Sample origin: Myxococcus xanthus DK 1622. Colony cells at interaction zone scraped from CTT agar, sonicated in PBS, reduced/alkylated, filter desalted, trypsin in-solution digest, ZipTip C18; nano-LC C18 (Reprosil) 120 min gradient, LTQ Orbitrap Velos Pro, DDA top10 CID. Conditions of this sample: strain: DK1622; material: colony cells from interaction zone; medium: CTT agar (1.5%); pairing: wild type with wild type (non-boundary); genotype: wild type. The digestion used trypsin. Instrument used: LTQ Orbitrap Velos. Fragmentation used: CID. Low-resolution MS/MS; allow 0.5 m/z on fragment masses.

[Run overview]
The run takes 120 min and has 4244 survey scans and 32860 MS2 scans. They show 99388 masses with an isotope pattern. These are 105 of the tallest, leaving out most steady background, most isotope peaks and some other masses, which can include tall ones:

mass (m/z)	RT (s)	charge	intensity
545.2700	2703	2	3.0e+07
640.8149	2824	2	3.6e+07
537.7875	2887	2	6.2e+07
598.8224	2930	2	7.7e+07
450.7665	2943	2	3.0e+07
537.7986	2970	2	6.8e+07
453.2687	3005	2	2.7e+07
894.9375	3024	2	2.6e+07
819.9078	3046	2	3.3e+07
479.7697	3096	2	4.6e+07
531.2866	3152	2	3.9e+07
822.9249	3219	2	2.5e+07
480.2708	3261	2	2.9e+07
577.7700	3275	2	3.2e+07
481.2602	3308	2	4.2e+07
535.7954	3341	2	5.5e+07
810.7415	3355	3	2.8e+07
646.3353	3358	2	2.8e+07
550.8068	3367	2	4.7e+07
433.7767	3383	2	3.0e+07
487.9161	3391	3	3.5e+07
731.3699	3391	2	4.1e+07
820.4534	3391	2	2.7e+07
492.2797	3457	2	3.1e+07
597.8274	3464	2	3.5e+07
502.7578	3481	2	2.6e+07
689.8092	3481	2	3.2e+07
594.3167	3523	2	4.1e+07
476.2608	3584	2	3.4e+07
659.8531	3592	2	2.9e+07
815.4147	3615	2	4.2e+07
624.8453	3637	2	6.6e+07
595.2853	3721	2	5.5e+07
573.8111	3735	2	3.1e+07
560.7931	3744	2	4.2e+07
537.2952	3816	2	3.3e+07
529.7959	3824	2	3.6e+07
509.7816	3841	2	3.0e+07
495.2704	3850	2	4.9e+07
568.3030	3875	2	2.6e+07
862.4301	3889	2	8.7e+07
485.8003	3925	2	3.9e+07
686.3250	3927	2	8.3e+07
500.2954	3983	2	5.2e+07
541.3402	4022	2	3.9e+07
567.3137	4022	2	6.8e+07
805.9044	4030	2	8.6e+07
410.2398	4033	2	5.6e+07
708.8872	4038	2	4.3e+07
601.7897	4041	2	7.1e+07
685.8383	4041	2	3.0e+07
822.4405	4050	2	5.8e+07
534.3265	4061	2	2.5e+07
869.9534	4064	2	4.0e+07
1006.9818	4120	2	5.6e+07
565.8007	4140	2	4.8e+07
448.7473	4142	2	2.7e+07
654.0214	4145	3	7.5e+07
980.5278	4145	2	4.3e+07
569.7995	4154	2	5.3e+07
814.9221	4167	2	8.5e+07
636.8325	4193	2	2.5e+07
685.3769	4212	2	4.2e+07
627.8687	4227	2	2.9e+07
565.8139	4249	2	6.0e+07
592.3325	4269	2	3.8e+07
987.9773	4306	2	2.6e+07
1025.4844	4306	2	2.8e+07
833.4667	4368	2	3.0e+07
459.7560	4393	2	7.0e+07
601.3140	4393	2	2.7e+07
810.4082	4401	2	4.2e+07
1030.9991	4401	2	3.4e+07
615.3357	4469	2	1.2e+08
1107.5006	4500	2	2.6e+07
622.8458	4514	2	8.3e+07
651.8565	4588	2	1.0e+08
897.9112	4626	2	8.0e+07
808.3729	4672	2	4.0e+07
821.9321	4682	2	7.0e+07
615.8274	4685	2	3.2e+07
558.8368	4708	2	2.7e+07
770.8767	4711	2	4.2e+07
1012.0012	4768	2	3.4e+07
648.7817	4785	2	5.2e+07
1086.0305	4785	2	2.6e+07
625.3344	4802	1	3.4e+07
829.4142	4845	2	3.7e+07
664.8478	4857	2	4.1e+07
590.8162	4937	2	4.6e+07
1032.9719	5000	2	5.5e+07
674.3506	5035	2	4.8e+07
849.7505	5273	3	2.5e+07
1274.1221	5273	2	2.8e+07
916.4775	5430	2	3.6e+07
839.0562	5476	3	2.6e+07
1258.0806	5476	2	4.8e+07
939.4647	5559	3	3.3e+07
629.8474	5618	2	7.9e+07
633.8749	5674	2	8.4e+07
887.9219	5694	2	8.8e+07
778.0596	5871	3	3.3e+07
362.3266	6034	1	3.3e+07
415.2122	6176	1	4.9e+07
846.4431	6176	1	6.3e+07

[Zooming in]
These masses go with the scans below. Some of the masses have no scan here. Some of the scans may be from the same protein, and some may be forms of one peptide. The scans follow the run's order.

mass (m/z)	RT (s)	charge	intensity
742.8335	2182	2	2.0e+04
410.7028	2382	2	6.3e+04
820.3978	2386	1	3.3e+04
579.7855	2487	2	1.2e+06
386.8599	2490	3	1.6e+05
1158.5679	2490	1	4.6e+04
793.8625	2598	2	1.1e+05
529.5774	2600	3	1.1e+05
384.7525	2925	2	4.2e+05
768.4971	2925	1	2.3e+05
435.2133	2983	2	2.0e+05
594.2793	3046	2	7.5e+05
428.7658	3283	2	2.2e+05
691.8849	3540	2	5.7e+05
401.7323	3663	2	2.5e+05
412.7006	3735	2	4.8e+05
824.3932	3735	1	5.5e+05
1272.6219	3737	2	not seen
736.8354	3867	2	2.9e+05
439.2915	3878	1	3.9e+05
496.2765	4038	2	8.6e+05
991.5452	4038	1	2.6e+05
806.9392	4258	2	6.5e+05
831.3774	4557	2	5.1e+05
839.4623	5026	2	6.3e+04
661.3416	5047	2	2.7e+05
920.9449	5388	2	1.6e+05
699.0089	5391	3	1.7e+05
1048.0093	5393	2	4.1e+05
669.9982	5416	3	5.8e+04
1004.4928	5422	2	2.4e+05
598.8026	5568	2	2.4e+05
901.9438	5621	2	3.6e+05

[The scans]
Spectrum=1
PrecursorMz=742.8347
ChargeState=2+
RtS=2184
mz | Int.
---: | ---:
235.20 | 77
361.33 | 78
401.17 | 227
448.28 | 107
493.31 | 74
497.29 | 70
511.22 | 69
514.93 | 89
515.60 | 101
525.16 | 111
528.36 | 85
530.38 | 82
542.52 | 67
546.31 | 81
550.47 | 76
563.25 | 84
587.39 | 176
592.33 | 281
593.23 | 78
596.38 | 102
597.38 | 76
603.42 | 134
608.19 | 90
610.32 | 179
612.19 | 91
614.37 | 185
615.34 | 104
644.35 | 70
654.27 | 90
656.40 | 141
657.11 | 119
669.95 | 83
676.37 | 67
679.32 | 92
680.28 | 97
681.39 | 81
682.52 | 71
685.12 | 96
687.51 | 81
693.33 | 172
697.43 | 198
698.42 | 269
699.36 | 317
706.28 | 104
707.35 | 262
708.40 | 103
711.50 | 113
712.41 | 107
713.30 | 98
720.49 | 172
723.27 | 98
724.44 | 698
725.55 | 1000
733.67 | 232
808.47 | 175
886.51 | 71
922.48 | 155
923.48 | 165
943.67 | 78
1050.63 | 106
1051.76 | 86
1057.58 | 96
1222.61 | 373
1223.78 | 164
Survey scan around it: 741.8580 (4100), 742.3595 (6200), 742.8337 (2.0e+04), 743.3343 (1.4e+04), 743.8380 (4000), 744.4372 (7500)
Peak identities:
y3 +SVR 361.33
y4 +S 448.28
y6 +GS 592.33
y7 +D 707.35
y8 +T 808.47
y9 +N 922.48
y10 +Q 1050.63
y12 +GD 1222.61
y13++ +Y 693.33
b5 563.25
b5-NH3 546.31
a2 235.20
y6 isotope 593.23
y7 isotope 708.40
y10 isotope 1051.76
y12 isotope 1223.78
Top hit: VYGDQNTDGSSSVR (99%)
Protein: Isoquinoline 1-oxidoreductase, beta subunit (iorB, Q1D2Y3)

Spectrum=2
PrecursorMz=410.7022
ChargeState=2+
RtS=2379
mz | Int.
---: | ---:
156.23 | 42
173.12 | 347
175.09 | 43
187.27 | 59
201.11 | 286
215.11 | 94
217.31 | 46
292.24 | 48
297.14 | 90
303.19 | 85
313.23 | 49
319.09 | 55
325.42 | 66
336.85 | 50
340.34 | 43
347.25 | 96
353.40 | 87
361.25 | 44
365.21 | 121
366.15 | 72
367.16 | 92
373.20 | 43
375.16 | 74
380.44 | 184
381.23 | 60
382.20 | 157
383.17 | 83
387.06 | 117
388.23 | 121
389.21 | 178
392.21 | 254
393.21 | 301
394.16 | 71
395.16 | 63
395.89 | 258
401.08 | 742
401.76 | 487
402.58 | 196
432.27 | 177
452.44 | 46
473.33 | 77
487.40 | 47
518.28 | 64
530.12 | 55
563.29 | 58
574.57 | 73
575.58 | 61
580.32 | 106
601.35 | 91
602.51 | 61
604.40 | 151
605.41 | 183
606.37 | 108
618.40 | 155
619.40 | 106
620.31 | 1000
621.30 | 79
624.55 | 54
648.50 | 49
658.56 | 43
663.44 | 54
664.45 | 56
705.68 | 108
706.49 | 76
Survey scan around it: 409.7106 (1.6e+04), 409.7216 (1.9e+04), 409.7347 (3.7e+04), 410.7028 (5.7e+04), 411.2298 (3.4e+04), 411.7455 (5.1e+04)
Peak identities:
y1 +R 175.09
y3 +AG 303.19
y4 +E 432.27
y5 +M 563.29
y6 +G 620.31
y7++ +L 367.16
b2 +SL 201.11
b4 +GM 389.21
b5 +E 518.28
y2-NH3 215.11
a2 173.12
p-H2O++ 401.76
y6 isotope 621.30
Top hit: SLGMEAGR (99%)
Protein: Lipoprotein (MXAN_7332, Q1CVX8)

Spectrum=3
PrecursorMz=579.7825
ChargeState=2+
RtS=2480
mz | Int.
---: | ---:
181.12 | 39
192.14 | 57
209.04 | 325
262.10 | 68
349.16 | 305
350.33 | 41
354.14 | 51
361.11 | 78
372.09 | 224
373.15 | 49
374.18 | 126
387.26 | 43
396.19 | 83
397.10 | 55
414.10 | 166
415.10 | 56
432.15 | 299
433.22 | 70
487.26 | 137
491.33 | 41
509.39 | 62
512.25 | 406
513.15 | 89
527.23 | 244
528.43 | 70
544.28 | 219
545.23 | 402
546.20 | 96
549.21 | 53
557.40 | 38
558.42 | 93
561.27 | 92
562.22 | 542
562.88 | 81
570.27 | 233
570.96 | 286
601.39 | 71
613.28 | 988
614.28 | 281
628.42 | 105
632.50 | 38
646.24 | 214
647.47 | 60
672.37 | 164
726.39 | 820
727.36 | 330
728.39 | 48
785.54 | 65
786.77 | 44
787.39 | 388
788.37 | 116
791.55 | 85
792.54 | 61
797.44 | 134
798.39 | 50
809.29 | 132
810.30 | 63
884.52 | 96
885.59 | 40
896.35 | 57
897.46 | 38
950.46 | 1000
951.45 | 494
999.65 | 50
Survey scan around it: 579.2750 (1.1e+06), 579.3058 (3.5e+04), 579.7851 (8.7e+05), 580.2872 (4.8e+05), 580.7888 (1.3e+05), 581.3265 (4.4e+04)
Peak identities:
y4 374.18
y6 +NI 601.39
y7 +A 672.37
y8 +D 787.39
y9 +Y 950.46
y10++ +H 544.28
b2 +AH 209.04
b3 +Y 372.09
b3-H2O 354.14
b9-NH3 896.35
a2 181.12
y5 or b4 487.26
p-H2O++ 570.96
b3 isotope 373.15
y8 isotope 788.37
b9-NH3 isotope 897.46
y9 isotope 951.45
Top hit: AHYDANIGAAR (95%)
Protein: Peptidase, M16 (Pitrilysin) family (MXAN_1624, Q1DBU7)

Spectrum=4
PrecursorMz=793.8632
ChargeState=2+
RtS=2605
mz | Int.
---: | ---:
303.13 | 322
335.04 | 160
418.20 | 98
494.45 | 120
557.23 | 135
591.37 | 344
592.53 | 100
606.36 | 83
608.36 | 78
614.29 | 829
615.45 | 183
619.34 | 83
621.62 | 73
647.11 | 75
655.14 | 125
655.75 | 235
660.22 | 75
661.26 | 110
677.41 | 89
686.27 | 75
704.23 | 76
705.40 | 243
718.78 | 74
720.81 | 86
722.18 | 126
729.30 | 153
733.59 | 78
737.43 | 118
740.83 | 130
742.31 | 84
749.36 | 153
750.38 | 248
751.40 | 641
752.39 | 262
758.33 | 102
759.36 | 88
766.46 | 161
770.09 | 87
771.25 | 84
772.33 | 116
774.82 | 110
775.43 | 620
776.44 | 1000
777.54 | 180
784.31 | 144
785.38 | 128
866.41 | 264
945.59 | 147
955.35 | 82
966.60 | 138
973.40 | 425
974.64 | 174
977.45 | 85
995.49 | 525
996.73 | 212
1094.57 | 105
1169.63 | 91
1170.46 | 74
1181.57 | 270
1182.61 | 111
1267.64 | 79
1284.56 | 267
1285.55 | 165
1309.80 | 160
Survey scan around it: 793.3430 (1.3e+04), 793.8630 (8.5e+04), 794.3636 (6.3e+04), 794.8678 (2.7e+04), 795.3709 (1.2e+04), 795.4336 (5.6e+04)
Peak identities:
y3 +AGR 303.13
y4 +D 418.20
y6 +PV 614.29
y7 +H 751.40
y8 +D 866.41
y9 +E 995.49
y10 +V 1094.57
y11 +S 1181.57
y11++ 591.37
b3 +NYG 335.04
b9 973.40
b11 +PV 1169.63
b12 +D 1284.56
y9-H2O 977.45
b7-NH3 704.23
b9-H2O 955.35
b12-NH3 1267.64
y6 isotope 615.45
y7 isotope 752.39
b11 isotope 1170.46
y11 isotope 1182.61
b12 isotope 1285.55
Top hit: NYGASVEDHPVDAGR (99%)
Protein: Isoquinoline 1-oxidoreductase, beta subunit (iorB, Q1D2Y3)

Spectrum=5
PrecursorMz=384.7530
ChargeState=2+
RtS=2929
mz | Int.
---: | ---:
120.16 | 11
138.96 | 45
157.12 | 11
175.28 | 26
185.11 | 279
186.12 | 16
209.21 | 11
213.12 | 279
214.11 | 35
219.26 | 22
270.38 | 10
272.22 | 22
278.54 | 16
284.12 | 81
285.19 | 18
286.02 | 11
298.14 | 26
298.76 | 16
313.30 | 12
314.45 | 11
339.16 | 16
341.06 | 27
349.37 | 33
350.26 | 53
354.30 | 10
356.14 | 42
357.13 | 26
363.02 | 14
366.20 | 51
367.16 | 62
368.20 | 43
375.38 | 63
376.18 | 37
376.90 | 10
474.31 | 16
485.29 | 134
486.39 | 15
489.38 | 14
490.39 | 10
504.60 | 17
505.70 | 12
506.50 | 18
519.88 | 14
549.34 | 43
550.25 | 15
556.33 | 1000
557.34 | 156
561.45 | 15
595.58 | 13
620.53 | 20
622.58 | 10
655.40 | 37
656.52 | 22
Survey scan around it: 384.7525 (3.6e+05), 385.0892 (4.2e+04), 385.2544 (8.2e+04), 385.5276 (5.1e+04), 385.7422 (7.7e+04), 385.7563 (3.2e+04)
Peak identities:
y4 485.29
y5 +A 556.33
y6 +V 655.40
b2 +LV 213.12
b3 +A 284.12
a2 185.11
y4 isotope 486.39
y5 isotope 557.34
Top hit: LVAPQLK (85%)
Protein: Peptidase, M16 (Pitrilysin) family (MXAN_1624, Q1DBU7)

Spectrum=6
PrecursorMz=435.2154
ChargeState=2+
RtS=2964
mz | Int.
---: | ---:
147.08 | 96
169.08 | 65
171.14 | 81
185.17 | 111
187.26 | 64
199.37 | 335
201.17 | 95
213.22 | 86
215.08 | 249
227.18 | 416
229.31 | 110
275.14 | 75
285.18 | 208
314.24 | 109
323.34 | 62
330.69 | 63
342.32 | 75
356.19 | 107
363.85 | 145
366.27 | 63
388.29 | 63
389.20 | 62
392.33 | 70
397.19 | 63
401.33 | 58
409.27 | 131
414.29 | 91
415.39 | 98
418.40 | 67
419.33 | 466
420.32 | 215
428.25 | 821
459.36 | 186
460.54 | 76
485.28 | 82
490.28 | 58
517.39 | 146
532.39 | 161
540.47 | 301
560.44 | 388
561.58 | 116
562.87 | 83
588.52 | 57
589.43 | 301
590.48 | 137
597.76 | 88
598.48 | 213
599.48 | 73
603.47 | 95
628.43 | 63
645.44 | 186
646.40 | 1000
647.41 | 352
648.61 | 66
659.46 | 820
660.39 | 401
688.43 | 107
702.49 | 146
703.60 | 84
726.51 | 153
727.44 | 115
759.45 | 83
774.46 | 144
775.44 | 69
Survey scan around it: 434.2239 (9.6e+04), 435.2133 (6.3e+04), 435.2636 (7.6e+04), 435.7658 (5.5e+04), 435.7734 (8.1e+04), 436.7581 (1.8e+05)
Peak identities: nothing assigned
Top hit: not identified

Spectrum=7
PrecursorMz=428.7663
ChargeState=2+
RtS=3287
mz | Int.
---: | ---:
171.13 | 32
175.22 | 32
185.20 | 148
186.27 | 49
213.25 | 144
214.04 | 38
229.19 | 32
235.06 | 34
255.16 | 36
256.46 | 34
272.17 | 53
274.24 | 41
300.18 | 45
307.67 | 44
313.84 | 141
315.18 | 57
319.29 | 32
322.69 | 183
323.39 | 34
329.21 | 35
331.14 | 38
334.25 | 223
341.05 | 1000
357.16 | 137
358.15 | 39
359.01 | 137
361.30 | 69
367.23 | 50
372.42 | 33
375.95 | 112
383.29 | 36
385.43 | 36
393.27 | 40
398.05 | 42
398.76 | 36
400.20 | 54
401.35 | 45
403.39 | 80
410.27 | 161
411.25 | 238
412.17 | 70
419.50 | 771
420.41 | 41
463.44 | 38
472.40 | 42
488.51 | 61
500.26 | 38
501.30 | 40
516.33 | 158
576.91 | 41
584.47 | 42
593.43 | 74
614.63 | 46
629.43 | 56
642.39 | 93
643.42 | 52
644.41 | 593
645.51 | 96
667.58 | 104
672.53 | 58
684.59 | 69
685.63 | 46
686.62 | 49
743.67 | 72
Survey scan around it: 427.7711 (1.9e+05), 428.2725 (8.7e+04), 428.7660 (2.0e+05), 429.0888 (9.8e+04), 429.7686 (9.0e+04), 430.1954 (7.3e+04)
Peak identities:
y1 +R 175.22
y2 +V 274.24
y3 +E 403.39
y4 +L 516.33
y5 +Q 644.41
y5++ 322.69
b2 +LV 213.25
b3 +Q 341.05
y5-H2O++ 313.84
a2 185.20
p-H2O++ 419.50
y5 isotope 645.51
Top hit: LVQLEVR (98%)
Protein: Threonine dehydratase (ilvA, Q1D012)

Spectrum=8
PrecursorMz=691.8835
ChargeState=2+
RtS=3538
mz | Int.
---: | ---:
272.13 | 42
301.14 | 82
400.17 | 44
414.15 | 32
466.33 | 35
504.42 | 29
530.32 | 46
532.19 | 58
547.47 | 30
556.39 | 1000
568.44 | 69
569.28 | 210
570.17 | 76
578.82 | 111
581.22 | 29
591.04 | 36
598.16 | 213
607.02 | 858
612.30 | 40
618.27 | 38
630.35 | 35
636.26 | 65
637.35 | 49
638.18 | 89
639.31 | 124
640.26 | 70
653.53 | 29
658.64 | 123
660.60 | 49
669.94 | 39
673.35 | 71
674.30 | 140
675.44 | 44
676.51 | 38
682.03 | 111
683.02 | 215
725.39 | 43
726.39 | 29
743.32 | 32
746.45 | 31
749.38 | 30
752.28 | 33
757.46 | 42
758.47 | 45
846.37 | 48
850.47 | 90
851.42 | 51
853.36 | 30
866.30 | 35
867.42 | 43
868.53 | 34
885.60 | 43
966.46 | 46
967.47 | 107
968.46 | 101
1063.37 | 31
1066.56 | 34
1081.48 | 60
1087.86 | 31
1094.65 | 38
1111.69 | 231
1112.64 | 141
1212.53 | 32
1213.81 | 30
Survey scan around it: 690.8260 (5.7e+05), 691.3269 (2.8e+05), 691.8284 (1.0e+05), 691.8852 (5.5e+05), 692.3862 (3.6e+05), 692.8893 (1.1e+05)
Peak identities:
y5 530.32
y6 +Q 658.64
y7 +V 757.46
y8 +Q 885.60
y10 +PE 1111.69
y10++ 556.39
y11 +T 1212.53
y11++ 607.02
b7 725.39
b8 +Q 853.36
a10 1066.56
p-H2O++ 683.02
y10 isotope 1112.64
Top hit: AVTPEQVQQLAAK (99%)
Protein: Peptidase, M16 (Pitrilysin) family (MXAN_1624, Q1DBU7)

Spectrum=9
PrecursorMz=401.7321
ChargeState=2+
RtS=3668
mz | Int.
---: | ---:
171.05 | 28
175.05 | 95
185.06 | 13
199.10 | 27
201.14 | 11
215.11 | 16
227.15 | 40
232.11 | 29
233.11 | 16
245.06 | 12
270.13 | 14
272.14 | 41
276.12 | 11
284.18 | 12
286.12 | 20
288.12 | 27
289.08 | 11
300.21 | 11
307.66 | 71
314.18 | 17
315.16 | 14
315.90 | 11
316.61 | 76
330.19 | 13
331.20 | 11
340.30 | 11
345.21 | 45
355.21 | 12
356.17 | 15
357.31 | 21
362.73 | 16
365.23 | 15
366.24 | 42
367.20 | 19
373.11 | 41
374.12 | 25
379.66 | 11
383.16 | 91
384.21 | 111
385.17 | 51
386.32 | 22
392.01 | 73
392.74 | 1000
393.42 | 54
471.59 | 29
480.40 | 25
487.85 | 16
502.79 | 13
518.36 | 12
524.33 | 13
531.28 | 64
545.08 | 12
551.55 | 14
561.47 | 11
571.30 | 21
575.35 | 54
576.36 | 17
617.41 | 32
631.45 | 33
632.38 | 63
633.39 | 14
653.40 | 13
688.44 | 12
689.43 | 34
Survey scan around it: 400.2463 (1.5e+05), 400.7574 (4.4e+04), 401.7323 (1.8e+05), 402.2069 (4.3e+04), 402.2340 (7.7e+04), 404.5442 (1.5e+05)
Peak identities:
y1 +R 175.05
y2 +G 232.11
y3 +L 345.21
y4 +W 531.28
y5 +T 632.38
y5++ 316.61
y6 +G 689.43
b2 +LG 171.05
b3 +T 272.14
b5 +WL 571.30
p-H2O++ 392.74
y5 isotope 633.39
Top hit: LGTWLGR (99%)
Protein: Lipoprotein (MXAN_7332, Q1CVX8)

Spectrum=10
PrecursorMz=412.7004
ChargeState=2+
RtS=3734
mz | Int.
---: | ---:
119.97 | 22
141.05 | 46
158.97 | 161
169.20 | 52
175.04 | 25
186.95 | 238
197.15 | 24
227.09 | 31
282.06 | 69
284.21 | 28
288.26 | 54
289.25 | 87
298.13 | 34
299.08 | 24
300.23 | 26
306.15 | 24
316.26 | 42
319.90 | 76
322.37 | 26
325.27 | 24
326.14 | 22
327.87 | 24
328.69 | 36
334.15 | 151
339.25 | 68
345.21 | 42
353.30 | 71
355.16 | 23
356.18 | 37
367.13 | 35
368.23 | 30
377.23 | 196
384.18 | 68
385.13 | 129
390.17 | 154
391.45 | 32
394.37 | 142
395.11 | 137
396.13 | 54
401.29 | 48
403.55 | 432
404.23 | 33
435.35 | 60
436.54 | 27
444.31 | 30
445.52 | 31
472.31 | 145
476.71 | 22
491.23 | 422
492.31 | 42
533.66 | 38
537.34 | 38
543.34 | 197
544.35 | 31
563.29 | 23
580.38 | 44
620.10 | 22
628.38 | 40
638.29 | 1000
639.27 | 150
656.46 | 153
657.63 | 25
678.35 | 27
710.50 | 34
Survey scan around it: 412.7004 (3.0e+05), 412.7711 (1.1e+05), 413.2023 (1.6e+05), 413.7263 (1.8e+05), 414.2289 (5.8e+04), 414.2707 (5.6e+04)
Peak identities:
y3 +GWK 390.17
y4 +T 491.23
y5 +F 638.29
b2 +DA 186.95
b3 +F 334.15
b6 +TGW 678.35
a3 306.15
p-H2O++ 403.55
imm(F) 119.97
y5 isotope 639.27
Top hit: DAFTGWK (99%)
Protein: Peptidase, M16 (Pitrilysin) family (MXAN_1624, Q1DBU7)

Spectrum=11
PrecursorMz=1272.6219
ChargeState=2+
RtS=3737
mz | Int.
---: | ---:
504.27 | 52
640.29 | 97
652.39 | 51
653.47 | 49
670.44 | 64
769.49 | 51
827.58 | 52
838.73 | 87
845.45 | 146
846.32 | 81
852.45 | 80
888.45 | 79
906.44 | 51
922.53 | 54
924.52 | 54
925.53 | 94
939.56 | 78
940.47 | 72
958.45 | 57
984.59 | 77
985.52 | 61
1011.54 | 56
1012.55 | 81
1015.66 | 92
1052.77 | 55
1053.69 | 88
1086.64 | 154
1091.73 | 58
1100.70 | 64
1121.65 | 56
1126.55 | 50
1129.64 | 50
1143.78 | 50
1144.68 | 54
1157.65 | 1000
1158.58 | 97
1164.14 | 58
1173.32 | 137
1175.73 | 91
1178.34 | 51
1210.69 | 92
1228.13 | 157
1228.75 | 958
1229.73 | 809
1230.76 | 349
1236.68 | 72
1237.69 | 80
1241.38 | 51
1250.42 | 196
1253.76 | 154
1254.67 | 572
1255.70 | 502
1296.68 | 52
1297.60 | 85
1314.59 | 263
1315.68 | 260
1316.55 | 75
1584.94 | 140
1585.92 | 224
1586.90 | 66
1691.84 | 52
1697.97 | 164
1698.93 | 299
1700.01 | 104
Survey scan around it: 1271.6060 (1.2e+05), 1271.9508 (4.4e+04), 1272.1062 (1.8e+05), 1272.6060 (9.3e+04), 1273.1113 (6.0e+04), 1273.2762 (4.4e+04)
Peak identities: nothing assigned
Top hit: no reliable match

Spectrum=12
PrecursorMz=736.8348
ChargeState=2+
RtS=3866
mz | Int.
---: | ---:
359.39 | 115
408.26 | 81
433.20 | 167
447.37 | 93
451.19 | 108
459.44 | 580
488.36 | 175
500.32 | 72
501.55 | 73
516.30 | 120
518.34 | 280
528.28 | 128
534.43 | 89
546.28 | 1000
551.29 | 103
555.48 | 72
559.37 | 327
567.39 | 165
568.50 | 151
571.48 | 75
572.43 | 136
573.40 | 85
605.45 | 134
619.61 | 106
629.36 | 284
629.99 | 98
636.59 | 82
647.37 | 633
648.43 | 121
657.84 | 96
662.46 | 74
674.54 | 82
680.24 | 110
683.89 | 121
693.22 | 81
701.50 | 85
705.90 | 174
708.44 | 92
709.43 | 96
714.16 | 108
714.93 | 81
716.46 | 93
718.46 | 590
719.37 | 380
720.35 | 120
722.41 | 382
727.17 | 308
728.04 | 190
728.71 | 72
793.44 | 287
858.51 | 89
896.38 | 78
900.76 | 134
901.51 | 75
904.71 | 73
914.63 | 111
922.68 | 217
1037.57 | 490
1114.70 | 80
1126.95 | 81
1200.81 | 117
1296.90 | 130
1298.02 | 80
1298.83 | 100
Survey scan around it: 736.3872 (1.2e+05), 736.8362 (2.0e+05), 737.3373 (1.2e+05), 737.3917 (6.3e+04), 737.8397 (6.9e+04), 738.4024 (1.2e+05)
Peak identities:
y3 +ALR 359.39
y4 +E 488.36
y5 +A 559.37
y6 +Y 722.41
y7 +A 793.44
y9 +DE 1037.57
y11++ +NY 657.84
y12++ +T 708.44
b5 551.29
b6 +E 680.24
b6-H2O 662.46
b8-H2O 896.38
a4 408.26
Top hit: GTNYDEAYAEALR (99%)
Protein: Threonine dehydratase (ilvA, Q1D012)

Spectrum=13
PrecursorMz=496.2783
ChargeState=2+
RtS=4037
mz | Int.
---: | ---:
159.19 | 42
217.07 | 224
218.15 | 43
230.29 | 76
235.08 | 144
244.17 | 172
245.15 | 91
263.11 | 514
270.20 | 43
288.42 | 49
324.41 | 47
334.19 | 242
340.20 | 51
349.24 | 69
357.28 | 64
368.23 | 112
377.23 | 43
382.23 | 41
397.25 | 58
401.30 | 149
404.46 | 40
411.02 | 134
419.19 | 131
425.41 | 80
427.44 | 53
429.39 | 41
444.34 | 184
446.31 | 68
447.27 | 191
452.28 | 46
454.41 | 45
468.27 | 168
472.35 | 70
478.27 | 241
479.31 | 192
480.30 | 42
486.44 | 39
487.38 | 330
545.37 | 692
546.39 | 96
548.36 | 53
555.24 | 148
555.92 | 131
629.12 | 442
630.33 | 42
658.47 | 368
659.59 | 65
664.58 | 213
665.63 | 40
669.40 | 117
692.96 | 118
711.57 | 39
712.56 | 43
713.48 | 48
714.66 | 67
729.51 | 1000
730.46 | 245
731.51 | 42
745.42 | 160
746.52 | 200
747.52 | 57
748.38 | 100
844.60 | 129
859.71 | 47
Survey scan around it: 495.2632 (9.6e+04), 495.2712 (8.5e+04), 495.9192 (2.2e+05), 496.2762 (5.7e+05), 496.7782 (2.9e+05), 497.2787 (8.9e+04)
Peak identities:
y2 +PK 244.17
y3 +L 357.28
y4 +S 444.34
y5 +T 545.37
y6 +L 658.47
y7 +A 729.51
y8 +D 844.60
b2 +FD 263.11
b3 +A 334.19
b4 +L 447.27
b5 +T 548.36
b7 +SL 748.38
y3-NH3 340.20
y7-H2O 711.57
y7-NH3 712.56
b4-H2O 429.39
a2 235.08
p-H2O++ 487.38
y5 isotope 546.39
y6 isotope 659.59
Top hit: FDALTSLPK (99%)
Protein: Lipoprotein (MXAN_7332, Q1CVX8)

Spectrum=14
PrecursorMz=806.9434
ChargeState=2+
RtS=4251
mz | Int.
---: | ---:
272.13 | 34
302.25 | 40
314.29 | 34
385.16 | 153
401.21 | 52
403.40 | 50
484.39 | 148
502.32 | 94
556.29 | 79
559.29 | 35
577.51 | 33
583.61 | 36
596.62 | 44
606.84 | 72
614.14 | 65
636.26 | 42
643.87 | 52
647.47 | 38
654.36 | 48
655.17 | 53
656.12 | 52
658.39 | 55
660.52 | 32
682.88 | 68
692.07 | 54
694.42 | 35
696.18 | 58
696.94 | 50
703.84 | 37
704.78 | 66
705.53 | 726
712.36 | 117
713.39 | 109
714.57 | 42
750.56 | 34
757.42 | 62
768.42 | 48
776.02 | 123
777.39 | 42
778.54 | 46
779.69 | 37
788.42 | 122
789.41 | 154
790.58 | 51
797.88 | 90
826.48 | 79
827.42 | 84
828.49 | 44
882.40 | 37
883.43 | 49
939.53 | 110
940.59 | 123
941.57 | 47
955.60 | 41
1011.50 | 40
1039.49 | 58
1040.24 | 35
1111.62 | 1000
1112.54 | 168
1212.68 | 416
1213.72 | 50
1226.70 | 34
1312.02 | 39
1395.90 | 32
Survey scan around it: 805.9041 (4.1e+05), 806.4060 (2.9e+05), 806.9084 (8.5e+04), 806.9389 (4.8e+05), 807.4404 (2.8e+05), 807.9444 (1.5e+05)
Against scan 8, the neutral mass is about 230.12 Da heavier. The peaks in common include scan 8's y6, y10, y10++ and y11. Moved by the same mass: that scan's b7 to 955.60 (b9 here).
Peak identities:
y6 658.39
y10 1111.62
y10++ 556.29
y11 +T 1212.68
y13++ +AV 692.07
b3 +VMA 302.25
b4 +V 401.21
b5 +T 502.32
b9 955.60
b13 1395.90
y3-NH3 272.13
y4-NH3 385.16
b5-H2O 484.39
p-H2O++ 797.88
y10 isotope 1112.54
y11 isotope 1213.72
Top hit: VMAVTPEQVQQLAAK (99%)
Protein: Peptidase, M16 (Pitrilysin) family (MXAN_1624, Q1DBU7)

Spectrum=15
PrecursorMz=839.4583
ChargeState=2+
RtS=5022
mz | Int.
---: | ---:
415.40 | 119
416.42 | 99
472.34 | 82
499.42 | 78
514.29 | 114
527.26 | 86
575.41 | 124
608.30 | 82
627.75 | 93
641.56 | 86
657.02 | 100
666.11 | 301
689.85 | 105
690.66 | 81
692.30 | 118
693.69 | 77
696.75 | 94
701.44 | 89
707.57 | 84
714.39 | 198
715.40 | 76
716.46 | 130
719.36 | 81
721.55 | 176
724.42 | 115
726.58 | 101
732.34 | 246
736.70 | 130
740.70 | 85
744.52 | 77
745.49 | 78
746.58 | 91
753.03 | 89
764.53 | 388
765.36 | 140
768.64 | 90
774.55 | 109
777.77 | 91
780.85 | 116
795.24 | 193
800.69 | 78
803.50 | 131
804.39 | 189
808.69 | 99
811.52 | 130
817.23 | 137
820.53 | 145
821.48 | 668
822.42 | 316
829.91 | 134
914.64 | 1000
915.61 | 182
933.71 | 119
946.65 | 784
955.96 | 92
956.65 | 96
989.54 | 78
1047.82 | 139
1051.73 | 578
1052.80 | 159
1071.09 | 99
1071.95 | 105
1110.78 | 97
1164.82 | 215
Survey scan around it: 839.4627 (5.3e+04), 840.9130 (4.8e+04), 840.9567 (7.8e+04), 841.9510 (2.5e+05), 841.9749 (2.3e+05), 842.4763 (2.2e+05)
Peak identities:
y6 716.46
y8 +PT 914.64
y9 +H 1051.73
y10 +L 1164.82
b3 +WID 415.40
b4 +V 514.29
b6 +LH 764.53
y7-NH3 800.69
b6-H2O or y13++ 746.58
b6 isotope 765.36
y8 isotope 915.61
y9 isotope 1052.80
Top hit: WIDVLHPTEEVLAR (90%)
Protein: Transporter, CorA metal ion transporter family (MXAN_3279, Q1D795)

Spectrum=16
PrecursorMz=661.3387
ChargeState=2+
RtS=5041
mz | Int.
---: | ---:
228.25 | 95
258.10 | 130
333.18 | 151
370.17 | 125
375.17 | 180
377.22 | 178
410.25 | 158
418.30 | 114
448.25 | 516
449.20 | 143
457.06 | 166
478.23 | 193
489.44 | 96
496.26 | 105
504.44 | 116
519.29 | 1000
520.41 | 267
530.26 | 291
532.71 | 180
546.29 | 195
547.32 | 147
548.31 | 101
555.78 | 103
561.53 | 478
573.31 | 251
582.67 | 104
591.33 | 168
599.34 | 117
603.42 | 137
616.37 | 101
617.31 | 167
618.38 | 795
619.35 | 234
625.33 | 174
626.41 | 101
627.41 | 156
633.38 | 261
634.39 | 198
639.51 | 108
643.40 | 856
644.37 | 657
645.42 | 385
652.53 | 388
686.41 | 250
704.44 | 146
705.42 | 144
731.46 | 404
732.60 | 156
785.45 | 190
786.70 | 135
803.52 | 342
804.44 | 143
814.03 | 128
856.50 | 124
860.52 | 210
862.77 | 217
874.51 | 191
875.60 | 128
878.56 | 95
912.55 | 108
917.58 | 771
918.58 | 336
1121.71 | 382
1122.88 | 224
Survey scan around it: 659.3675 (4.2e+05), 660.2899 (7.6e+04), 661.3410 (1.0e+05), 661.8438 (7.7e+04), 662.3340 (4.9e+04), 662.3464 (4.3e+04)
Peak identities:
y3 +ASR 333.18
y4 +D 448.25
y5 +A 519.29
y6 +V 618.38
y7 +L 731.46
y8 +E 860.52
y9 +G 917.58
y11 +GF 1121.71
y11++ 561.53
b3 +SLG 258.10
b6 +FGE 591.33
b7 +L 704.44
b8 +V 803.52
b9 +A 874.51
b6-H2O 573.31
b7-H2O 686.41
b8-H2O 785.45
b9-H2O 856.50
a4 377.22
p-H2O++ 652.53
y4 isotope 449.20
y5 isotope 520.41
y6 isotope 619.35
y7 isotope 732.60
b8 isotope 804.44
b9 isotope 875.60
y9 isotope 918.58
y11 isotope 1122.88
Top hit: SLGFGELVADASR (99%)
Protein: Isoquinoline 1-oxidoreductase, beta subunit (iorB, Q1D2Y3)

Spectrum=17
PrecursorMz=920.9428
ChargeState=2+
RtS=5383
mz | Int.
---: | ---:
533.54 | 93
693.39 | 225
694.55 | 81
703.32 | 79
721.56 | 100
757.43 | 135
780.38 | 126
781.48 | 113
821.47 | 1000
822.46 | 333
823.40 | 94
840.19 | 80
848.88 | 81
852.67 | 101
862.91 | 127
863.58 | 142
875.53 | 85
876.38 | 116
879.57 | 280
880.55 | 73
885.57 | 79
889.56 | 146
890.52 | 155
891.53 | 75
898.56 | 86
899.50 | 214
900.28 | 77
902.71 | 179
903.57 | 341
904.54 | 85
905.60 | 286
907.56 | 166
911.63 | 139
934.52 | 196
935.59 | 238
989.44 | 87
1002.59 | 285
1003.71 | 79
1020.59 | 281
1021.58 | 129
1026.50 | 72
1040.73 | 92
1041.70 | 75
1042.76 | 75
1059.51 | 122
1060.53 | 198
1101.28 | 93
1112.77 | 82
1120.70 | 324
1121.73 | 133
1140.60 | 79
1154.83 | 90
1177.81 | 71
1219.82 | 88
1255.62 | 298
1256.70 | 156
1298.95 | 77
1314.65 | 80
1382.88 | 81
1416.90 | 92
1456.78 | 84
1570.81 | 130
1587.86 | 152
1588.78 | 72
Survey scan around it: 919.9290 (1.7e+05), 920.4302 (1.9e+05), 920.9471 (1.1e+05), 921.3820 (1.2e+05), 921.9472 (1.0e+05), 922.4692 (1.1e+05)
Peak identities:
y7 821.47
y8 +L 934.52
y9 +W 1120.70
y10 +V 1219.82
b7 907.56
b8 +L 1020.59
b6-H2O 703.32
b7-H2O 889.56
b8-H2O 1002.59
a6 693.39
y7 isotope 822.46
b8-H2O isotope 1003.71
b8 isotope 1021.58
y9 isotope 1121.73
Top hit: TYDIEVWLPGQNSYR (90%)
Protein: Serine--tRNA ligase (serS, Q1DAZ4)

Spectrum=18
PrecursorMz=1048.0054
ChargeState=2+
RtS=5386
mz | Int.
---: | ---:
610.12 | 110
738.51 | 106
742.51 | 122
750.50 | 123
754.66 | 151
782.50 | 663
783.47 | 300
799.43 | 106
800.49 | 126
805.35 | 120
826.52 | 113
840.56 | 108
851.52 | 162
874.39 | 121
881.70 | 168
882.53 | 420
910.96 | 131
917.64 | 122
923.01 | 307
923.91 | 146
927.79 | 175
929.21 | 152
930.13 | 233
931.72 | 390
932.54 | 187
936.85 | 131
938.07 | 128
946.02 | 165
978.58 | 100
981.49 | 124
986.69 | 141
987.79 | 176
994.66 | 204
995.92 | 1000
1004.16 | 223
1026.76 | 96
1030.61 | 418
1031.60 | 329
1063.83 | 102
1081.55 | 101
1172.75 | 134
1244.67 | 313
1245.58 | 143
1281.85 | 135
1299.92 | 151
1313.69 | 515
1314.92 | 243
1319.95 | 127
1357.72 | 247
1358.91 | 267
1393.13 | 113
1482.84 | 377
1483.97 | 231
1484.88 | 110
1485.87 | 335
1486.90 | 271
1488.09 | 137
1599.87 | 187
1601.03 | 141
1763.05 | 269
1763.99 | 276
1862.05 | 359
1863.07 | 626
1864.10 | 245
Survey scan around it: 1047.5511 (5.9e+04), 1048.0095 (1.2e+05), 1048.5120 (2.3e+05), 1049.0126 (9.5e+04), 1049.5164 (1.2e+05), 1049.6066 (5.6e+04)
Peak identities:
y6 738.51
y7 +L 851.52
y11 1313.69
b7 782.50
b9 +PD 994.66
b10 +S 1081.55
b11 +Y 1244.67
b12 +L 1357.72
b13 +Q 1485.87
b14 +N 1599.87
b14++ 800.49
b15 +Y 1763.05
b16 +V 1862.05
b16++ 931.72
b17++ +Q 995.92
b7 isotope 783.47
b11 isotope 1245.58
b13 isotope 1486.90
b14 isotope 1601.03
b15 isotope 1763.99
Top hit: FVDLHGLPDSYLQNYVQS (99%)
Protein: Peptidase, M16 (Pitrilysin) family (MXAN_1624, Q1DBU7)

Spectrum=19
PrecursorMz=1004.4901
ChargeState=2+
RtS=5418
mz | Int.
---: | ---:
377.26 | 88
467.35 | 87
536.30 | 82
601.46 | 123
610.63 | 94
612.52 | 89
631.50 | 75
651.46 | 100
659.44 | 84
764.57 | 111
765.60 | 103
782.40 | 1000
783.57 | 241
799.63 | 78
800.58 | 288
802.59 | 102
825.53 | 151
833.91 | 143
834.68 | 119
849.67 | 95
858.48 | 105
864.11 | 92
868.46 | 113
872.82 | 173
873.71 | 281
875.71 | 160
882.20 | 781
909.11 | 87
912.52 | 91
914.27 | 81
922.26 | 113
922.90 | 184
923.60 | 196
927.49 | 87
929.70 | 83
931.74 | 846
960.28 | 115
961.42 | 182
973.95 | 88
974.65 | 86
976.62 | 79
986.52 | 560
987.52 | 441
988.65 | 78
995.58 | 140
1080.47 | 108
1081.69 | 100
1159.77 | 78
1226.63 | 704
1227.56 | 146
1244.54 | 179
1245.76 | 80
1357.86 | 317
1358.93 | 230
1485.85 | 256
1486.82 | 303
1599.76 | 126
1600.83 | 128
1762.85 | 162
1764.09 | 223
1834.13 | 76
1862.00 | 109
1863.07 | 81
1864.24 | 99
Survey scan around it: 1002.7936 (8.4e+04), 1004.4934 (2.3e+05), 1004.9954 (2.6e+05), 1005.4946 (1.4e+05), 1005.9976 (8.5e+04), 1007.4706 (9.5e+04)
Against scan 18, the neutral mass is about 87.03 Da lighter. Shared peaks include that scan's b7, b11, b12, b13, b14, b14++, b15 and b16. Shifted by that mass: that scan's y11 to 1226.63 (y10 here).
Peak identities:
y7 927.49
y10 +PDS 1226.63
b5 612.52
b7 +GL 782.40
b11 1244.54
b12 +L 1357.86
b13 +Q 1485.85
b14 +N 1599.76
b14++ 800.58
b15 +Y 1762.85
b16 +V 1862.00
b9-H2O 976.62
a16 1834.13
y5 or b6-H2O 651.46
y6 or b7-H2O 764.57
p-H2O++ 995.58
b7 isotope 783.57
y10 isotope 1227.56
b12 isotope 1358.93
b14 isotope 1600.83
b16 isotope 1863.07
Top hit: FVDLHGLPDSYLQNYVQ (99%)
Protein: Peptidase, M16 (Pitrilysin) family (MXAN_1624, Q1DBU7)

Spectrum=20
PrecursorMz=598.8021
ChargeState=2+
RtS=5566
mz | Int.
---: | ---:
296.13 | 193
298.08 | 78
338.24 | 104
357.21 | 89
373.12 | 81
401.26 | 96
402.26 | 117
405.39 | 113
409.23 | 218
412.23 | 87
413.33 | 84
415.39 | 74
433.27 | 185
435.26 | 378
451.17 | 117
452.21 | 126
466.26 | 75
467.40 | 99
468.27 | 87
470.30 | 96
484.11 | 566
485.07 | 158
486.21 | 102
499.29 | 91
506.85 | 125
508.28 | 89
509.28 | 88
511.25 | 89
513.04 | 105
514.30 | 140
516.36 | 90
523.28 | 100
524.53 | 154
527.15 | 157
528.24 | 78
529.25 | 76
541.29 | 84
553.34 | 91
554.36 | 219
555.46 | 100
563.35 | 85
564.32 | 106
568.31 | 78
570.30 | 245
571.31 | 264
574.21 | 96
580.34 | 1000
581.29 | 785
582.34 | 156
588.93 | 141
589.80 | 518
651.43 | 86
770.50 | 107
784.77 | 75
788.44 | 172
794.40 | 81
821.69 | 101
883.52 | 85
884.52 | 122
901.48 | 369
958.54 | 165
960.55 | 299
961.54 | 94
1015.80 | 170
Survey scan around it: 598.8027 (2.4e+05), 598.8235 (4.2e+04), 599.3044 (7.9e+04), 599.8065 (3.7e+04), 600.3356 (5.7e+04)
Peak identities:
y3 +GGY 296.13
y4 +L 409.23
b5 574.21
b7 +TL 788.44
b8 +L 901.48
b9 +G 958.54
b7-H2O 770.50
b8-H2O 883.52
b8-NH3 884.52
p-H2O++ 589.80
Top hit: QTVMNTLLGGY (99%)
Protein: Peptidase, M16 (Pitrilysin) family (MXAN_1624, Q1DBU7)

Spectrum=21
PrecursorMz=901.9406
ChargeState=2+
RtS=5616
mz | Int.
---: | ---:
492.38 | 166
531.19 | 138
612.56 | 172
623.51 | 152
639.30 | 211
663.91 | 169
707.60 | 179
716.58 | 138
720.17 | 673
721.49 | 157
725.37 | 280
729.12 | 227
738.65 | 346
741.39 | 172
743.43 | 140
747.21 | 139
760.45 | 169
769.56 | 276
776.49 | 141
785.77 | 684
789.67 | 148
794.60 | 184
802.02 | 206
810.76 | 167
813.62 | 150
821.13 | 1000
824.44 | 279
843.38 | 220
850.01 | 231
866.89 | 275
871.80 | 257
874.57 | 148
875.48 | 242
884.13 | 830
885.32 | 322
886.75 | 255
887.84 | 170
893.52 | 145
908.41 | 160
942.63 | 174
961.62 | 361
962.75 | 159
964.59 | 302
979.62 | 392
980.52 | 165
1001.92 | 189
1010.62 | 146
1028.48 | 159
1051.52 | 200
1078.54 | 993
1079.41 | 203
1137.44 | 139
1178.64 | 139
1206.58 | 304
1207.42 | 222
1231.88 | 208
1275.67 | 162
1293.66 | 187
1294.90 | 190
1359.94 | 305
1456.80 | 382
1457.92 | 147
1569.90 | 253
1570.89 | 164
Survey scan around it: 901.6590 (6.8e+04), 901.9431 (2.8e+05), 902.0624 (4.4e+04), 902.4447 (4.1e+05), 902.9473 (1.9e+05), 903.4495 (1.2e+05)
Peak identities:
y7 725.37
y8 +V 824.44
b8 821.13
b9 +S 908.41
b10 +A 979.62
b11 +V 1078.54
b12 +Q 1206.58
b13 +S 1293.66
b14 +Y 1456.80
b15 +L 1569.90
b10-H2O 961.62
b13-H2O 1275.67
b10-H2O isotope 962.75
b10 isotope 980.52
b11 isotope 1079.41
b12 isotope 1207.42
b14 isotope 1457.92
b15 isotope 1570.89
Top hit: TPPPADELSAVQSYLAGS (90%)
Protein: Peptidase, M16 (Pitrilysin) family (MXAN_1624, Q1DBU7)

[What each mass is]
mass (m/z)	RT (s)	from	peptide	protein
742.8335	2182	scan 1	VYGDQNTDGSSSVR	iorB
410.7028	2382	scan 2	SLGMEAGR	Lipoprotein (Q1CVX8)
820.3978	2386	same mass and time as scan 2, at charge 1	SLGMEAGR	Lipoprotein (Q1CVX8)
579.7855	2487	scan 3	AHYDANIGAAR	Peptidase, M16 (Pitrilysin) family (Q1DBU7)
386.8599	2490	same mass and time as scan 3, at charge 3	AHYDANIGAAR	Peptidase, M16 (Pitrilysin) family (Q1DBU7)
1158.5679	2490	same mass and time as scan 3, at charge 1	AHYDANIGAAR	Peptidase, M16 (Pitrilysin) family (Q1DBU7)
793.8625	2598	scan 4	NYGASVEDHPVDAGR	iorB
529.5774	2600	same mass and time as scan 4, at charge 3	NYGASVEDHPVDAGR	iorB
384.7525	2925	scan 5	LVAPQLK	Peptidase, M16 (Pitrilysin) family (Q1DBU7)
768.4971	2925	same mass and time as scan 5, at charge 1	LVAPQLK	Peptidase, M16 (Pitrilysin) family (Q1DBU7)
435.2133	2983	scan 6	unlabelled	-
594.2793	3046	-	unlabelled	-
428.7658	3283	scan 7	LVQLEVR	ilvA
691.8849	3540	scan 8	AVTPEQVQQLAAK	Peptidase, M16 (Pitrilysin) family (Q1DBU7)
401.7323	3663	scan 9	LGTWLGR	Lipoprotein (Q1CVX8)
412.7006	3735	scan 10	DAFTGWK	Peptidase, M16 (Pitrilysin) family (Q1DBU7)
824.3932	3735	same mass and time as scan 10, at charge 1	DAFTGWK	Peptidase, M16 (Pitrilysin) family (Q1DBU7)
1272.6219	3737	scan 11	unlabelled	-
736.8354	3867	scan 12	GTNYDEAYAEALR	ilvA
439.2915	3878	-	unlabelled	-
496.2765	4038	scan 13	FDALTSLPK	Lipoprotein (Q1CVX8)
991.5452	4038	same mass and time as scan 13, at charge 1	FDALTSLPK	Lipoprotein (Q1CVX8)
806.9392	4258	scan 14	VMAVTPEQVQQLAAK	Peptidase, M16 (Pitrilysin) family (Q1DBU7)
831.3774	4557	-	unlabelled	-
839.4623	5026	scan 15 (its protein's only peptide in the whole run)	WIDVLHPTEEVLAR	Transporter, CorA metal ion transporter family (Q1D795) (rests on one peptide)
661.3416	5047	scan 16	SLGFGELVADASR	iorB
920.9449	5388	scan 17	TYDIEVWLPGQNSYR	serS
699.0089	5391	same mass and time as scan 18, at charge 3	FVDLHGLPDSYLQNYVQS	Peptidase, M16 (Pitrilysin) family (Q1DBU7)
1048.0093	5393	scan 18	FVDLHGLPDSYLQNYVQS	Peptidase, M16 (Pitrilysin) family (Q1DBU7)
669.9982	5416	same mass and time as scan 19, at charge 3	FVDLHGLPDSYLQNYVQ	Peptidase, M16 (Pitrilysin) family (Q1DBU7)
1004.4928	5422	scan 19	FVDLHGLPDSYLQNYVQ	Peptidase, M16 (Pitrilysin) family (Q1DBU7)
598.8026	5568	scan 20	QTVMNTLLGGY	Peptidase, M16 (Pitrilysin) family (Q1DBU7)
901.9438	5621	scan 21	TPPPADELSAVQSYLAGS	Peptidase, M16 (Pitrilysin) family (Q1DBU7)

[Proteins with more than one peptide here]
- Scans 1, 4 and 16: 3 peptides of Isoquinoline 1-oxidoreductase, beta subunit (iorB, Q1D2Y3). These scans cover residues 105-118, 165-177 and 573-587 of its 753 residues.
- Scans 2, 9 and 13: 3 peptides of Lipoprotein (MXAN_7332, Q1CVX8). These scans cover residues 167-175, 185-192 and 199-205 of its 252 residues.
- Scans 3, 5, 8, 10, 14, 18, 19, 20 and 21: 9 peptides of Peptidase, M16 (Pitrilysin) family (MXAN_1624, Q1DBU7). These scans cover residues 223-233, 253-259, 307-317, 377-394, 411-443 and 460-466 of its 473 residues.
- Scans 7 and 12: 2 peptides of Threonine dehydratase (ilvA, Q1D012). These scans cover residues 123-135 and 329-335 of its 405 residues.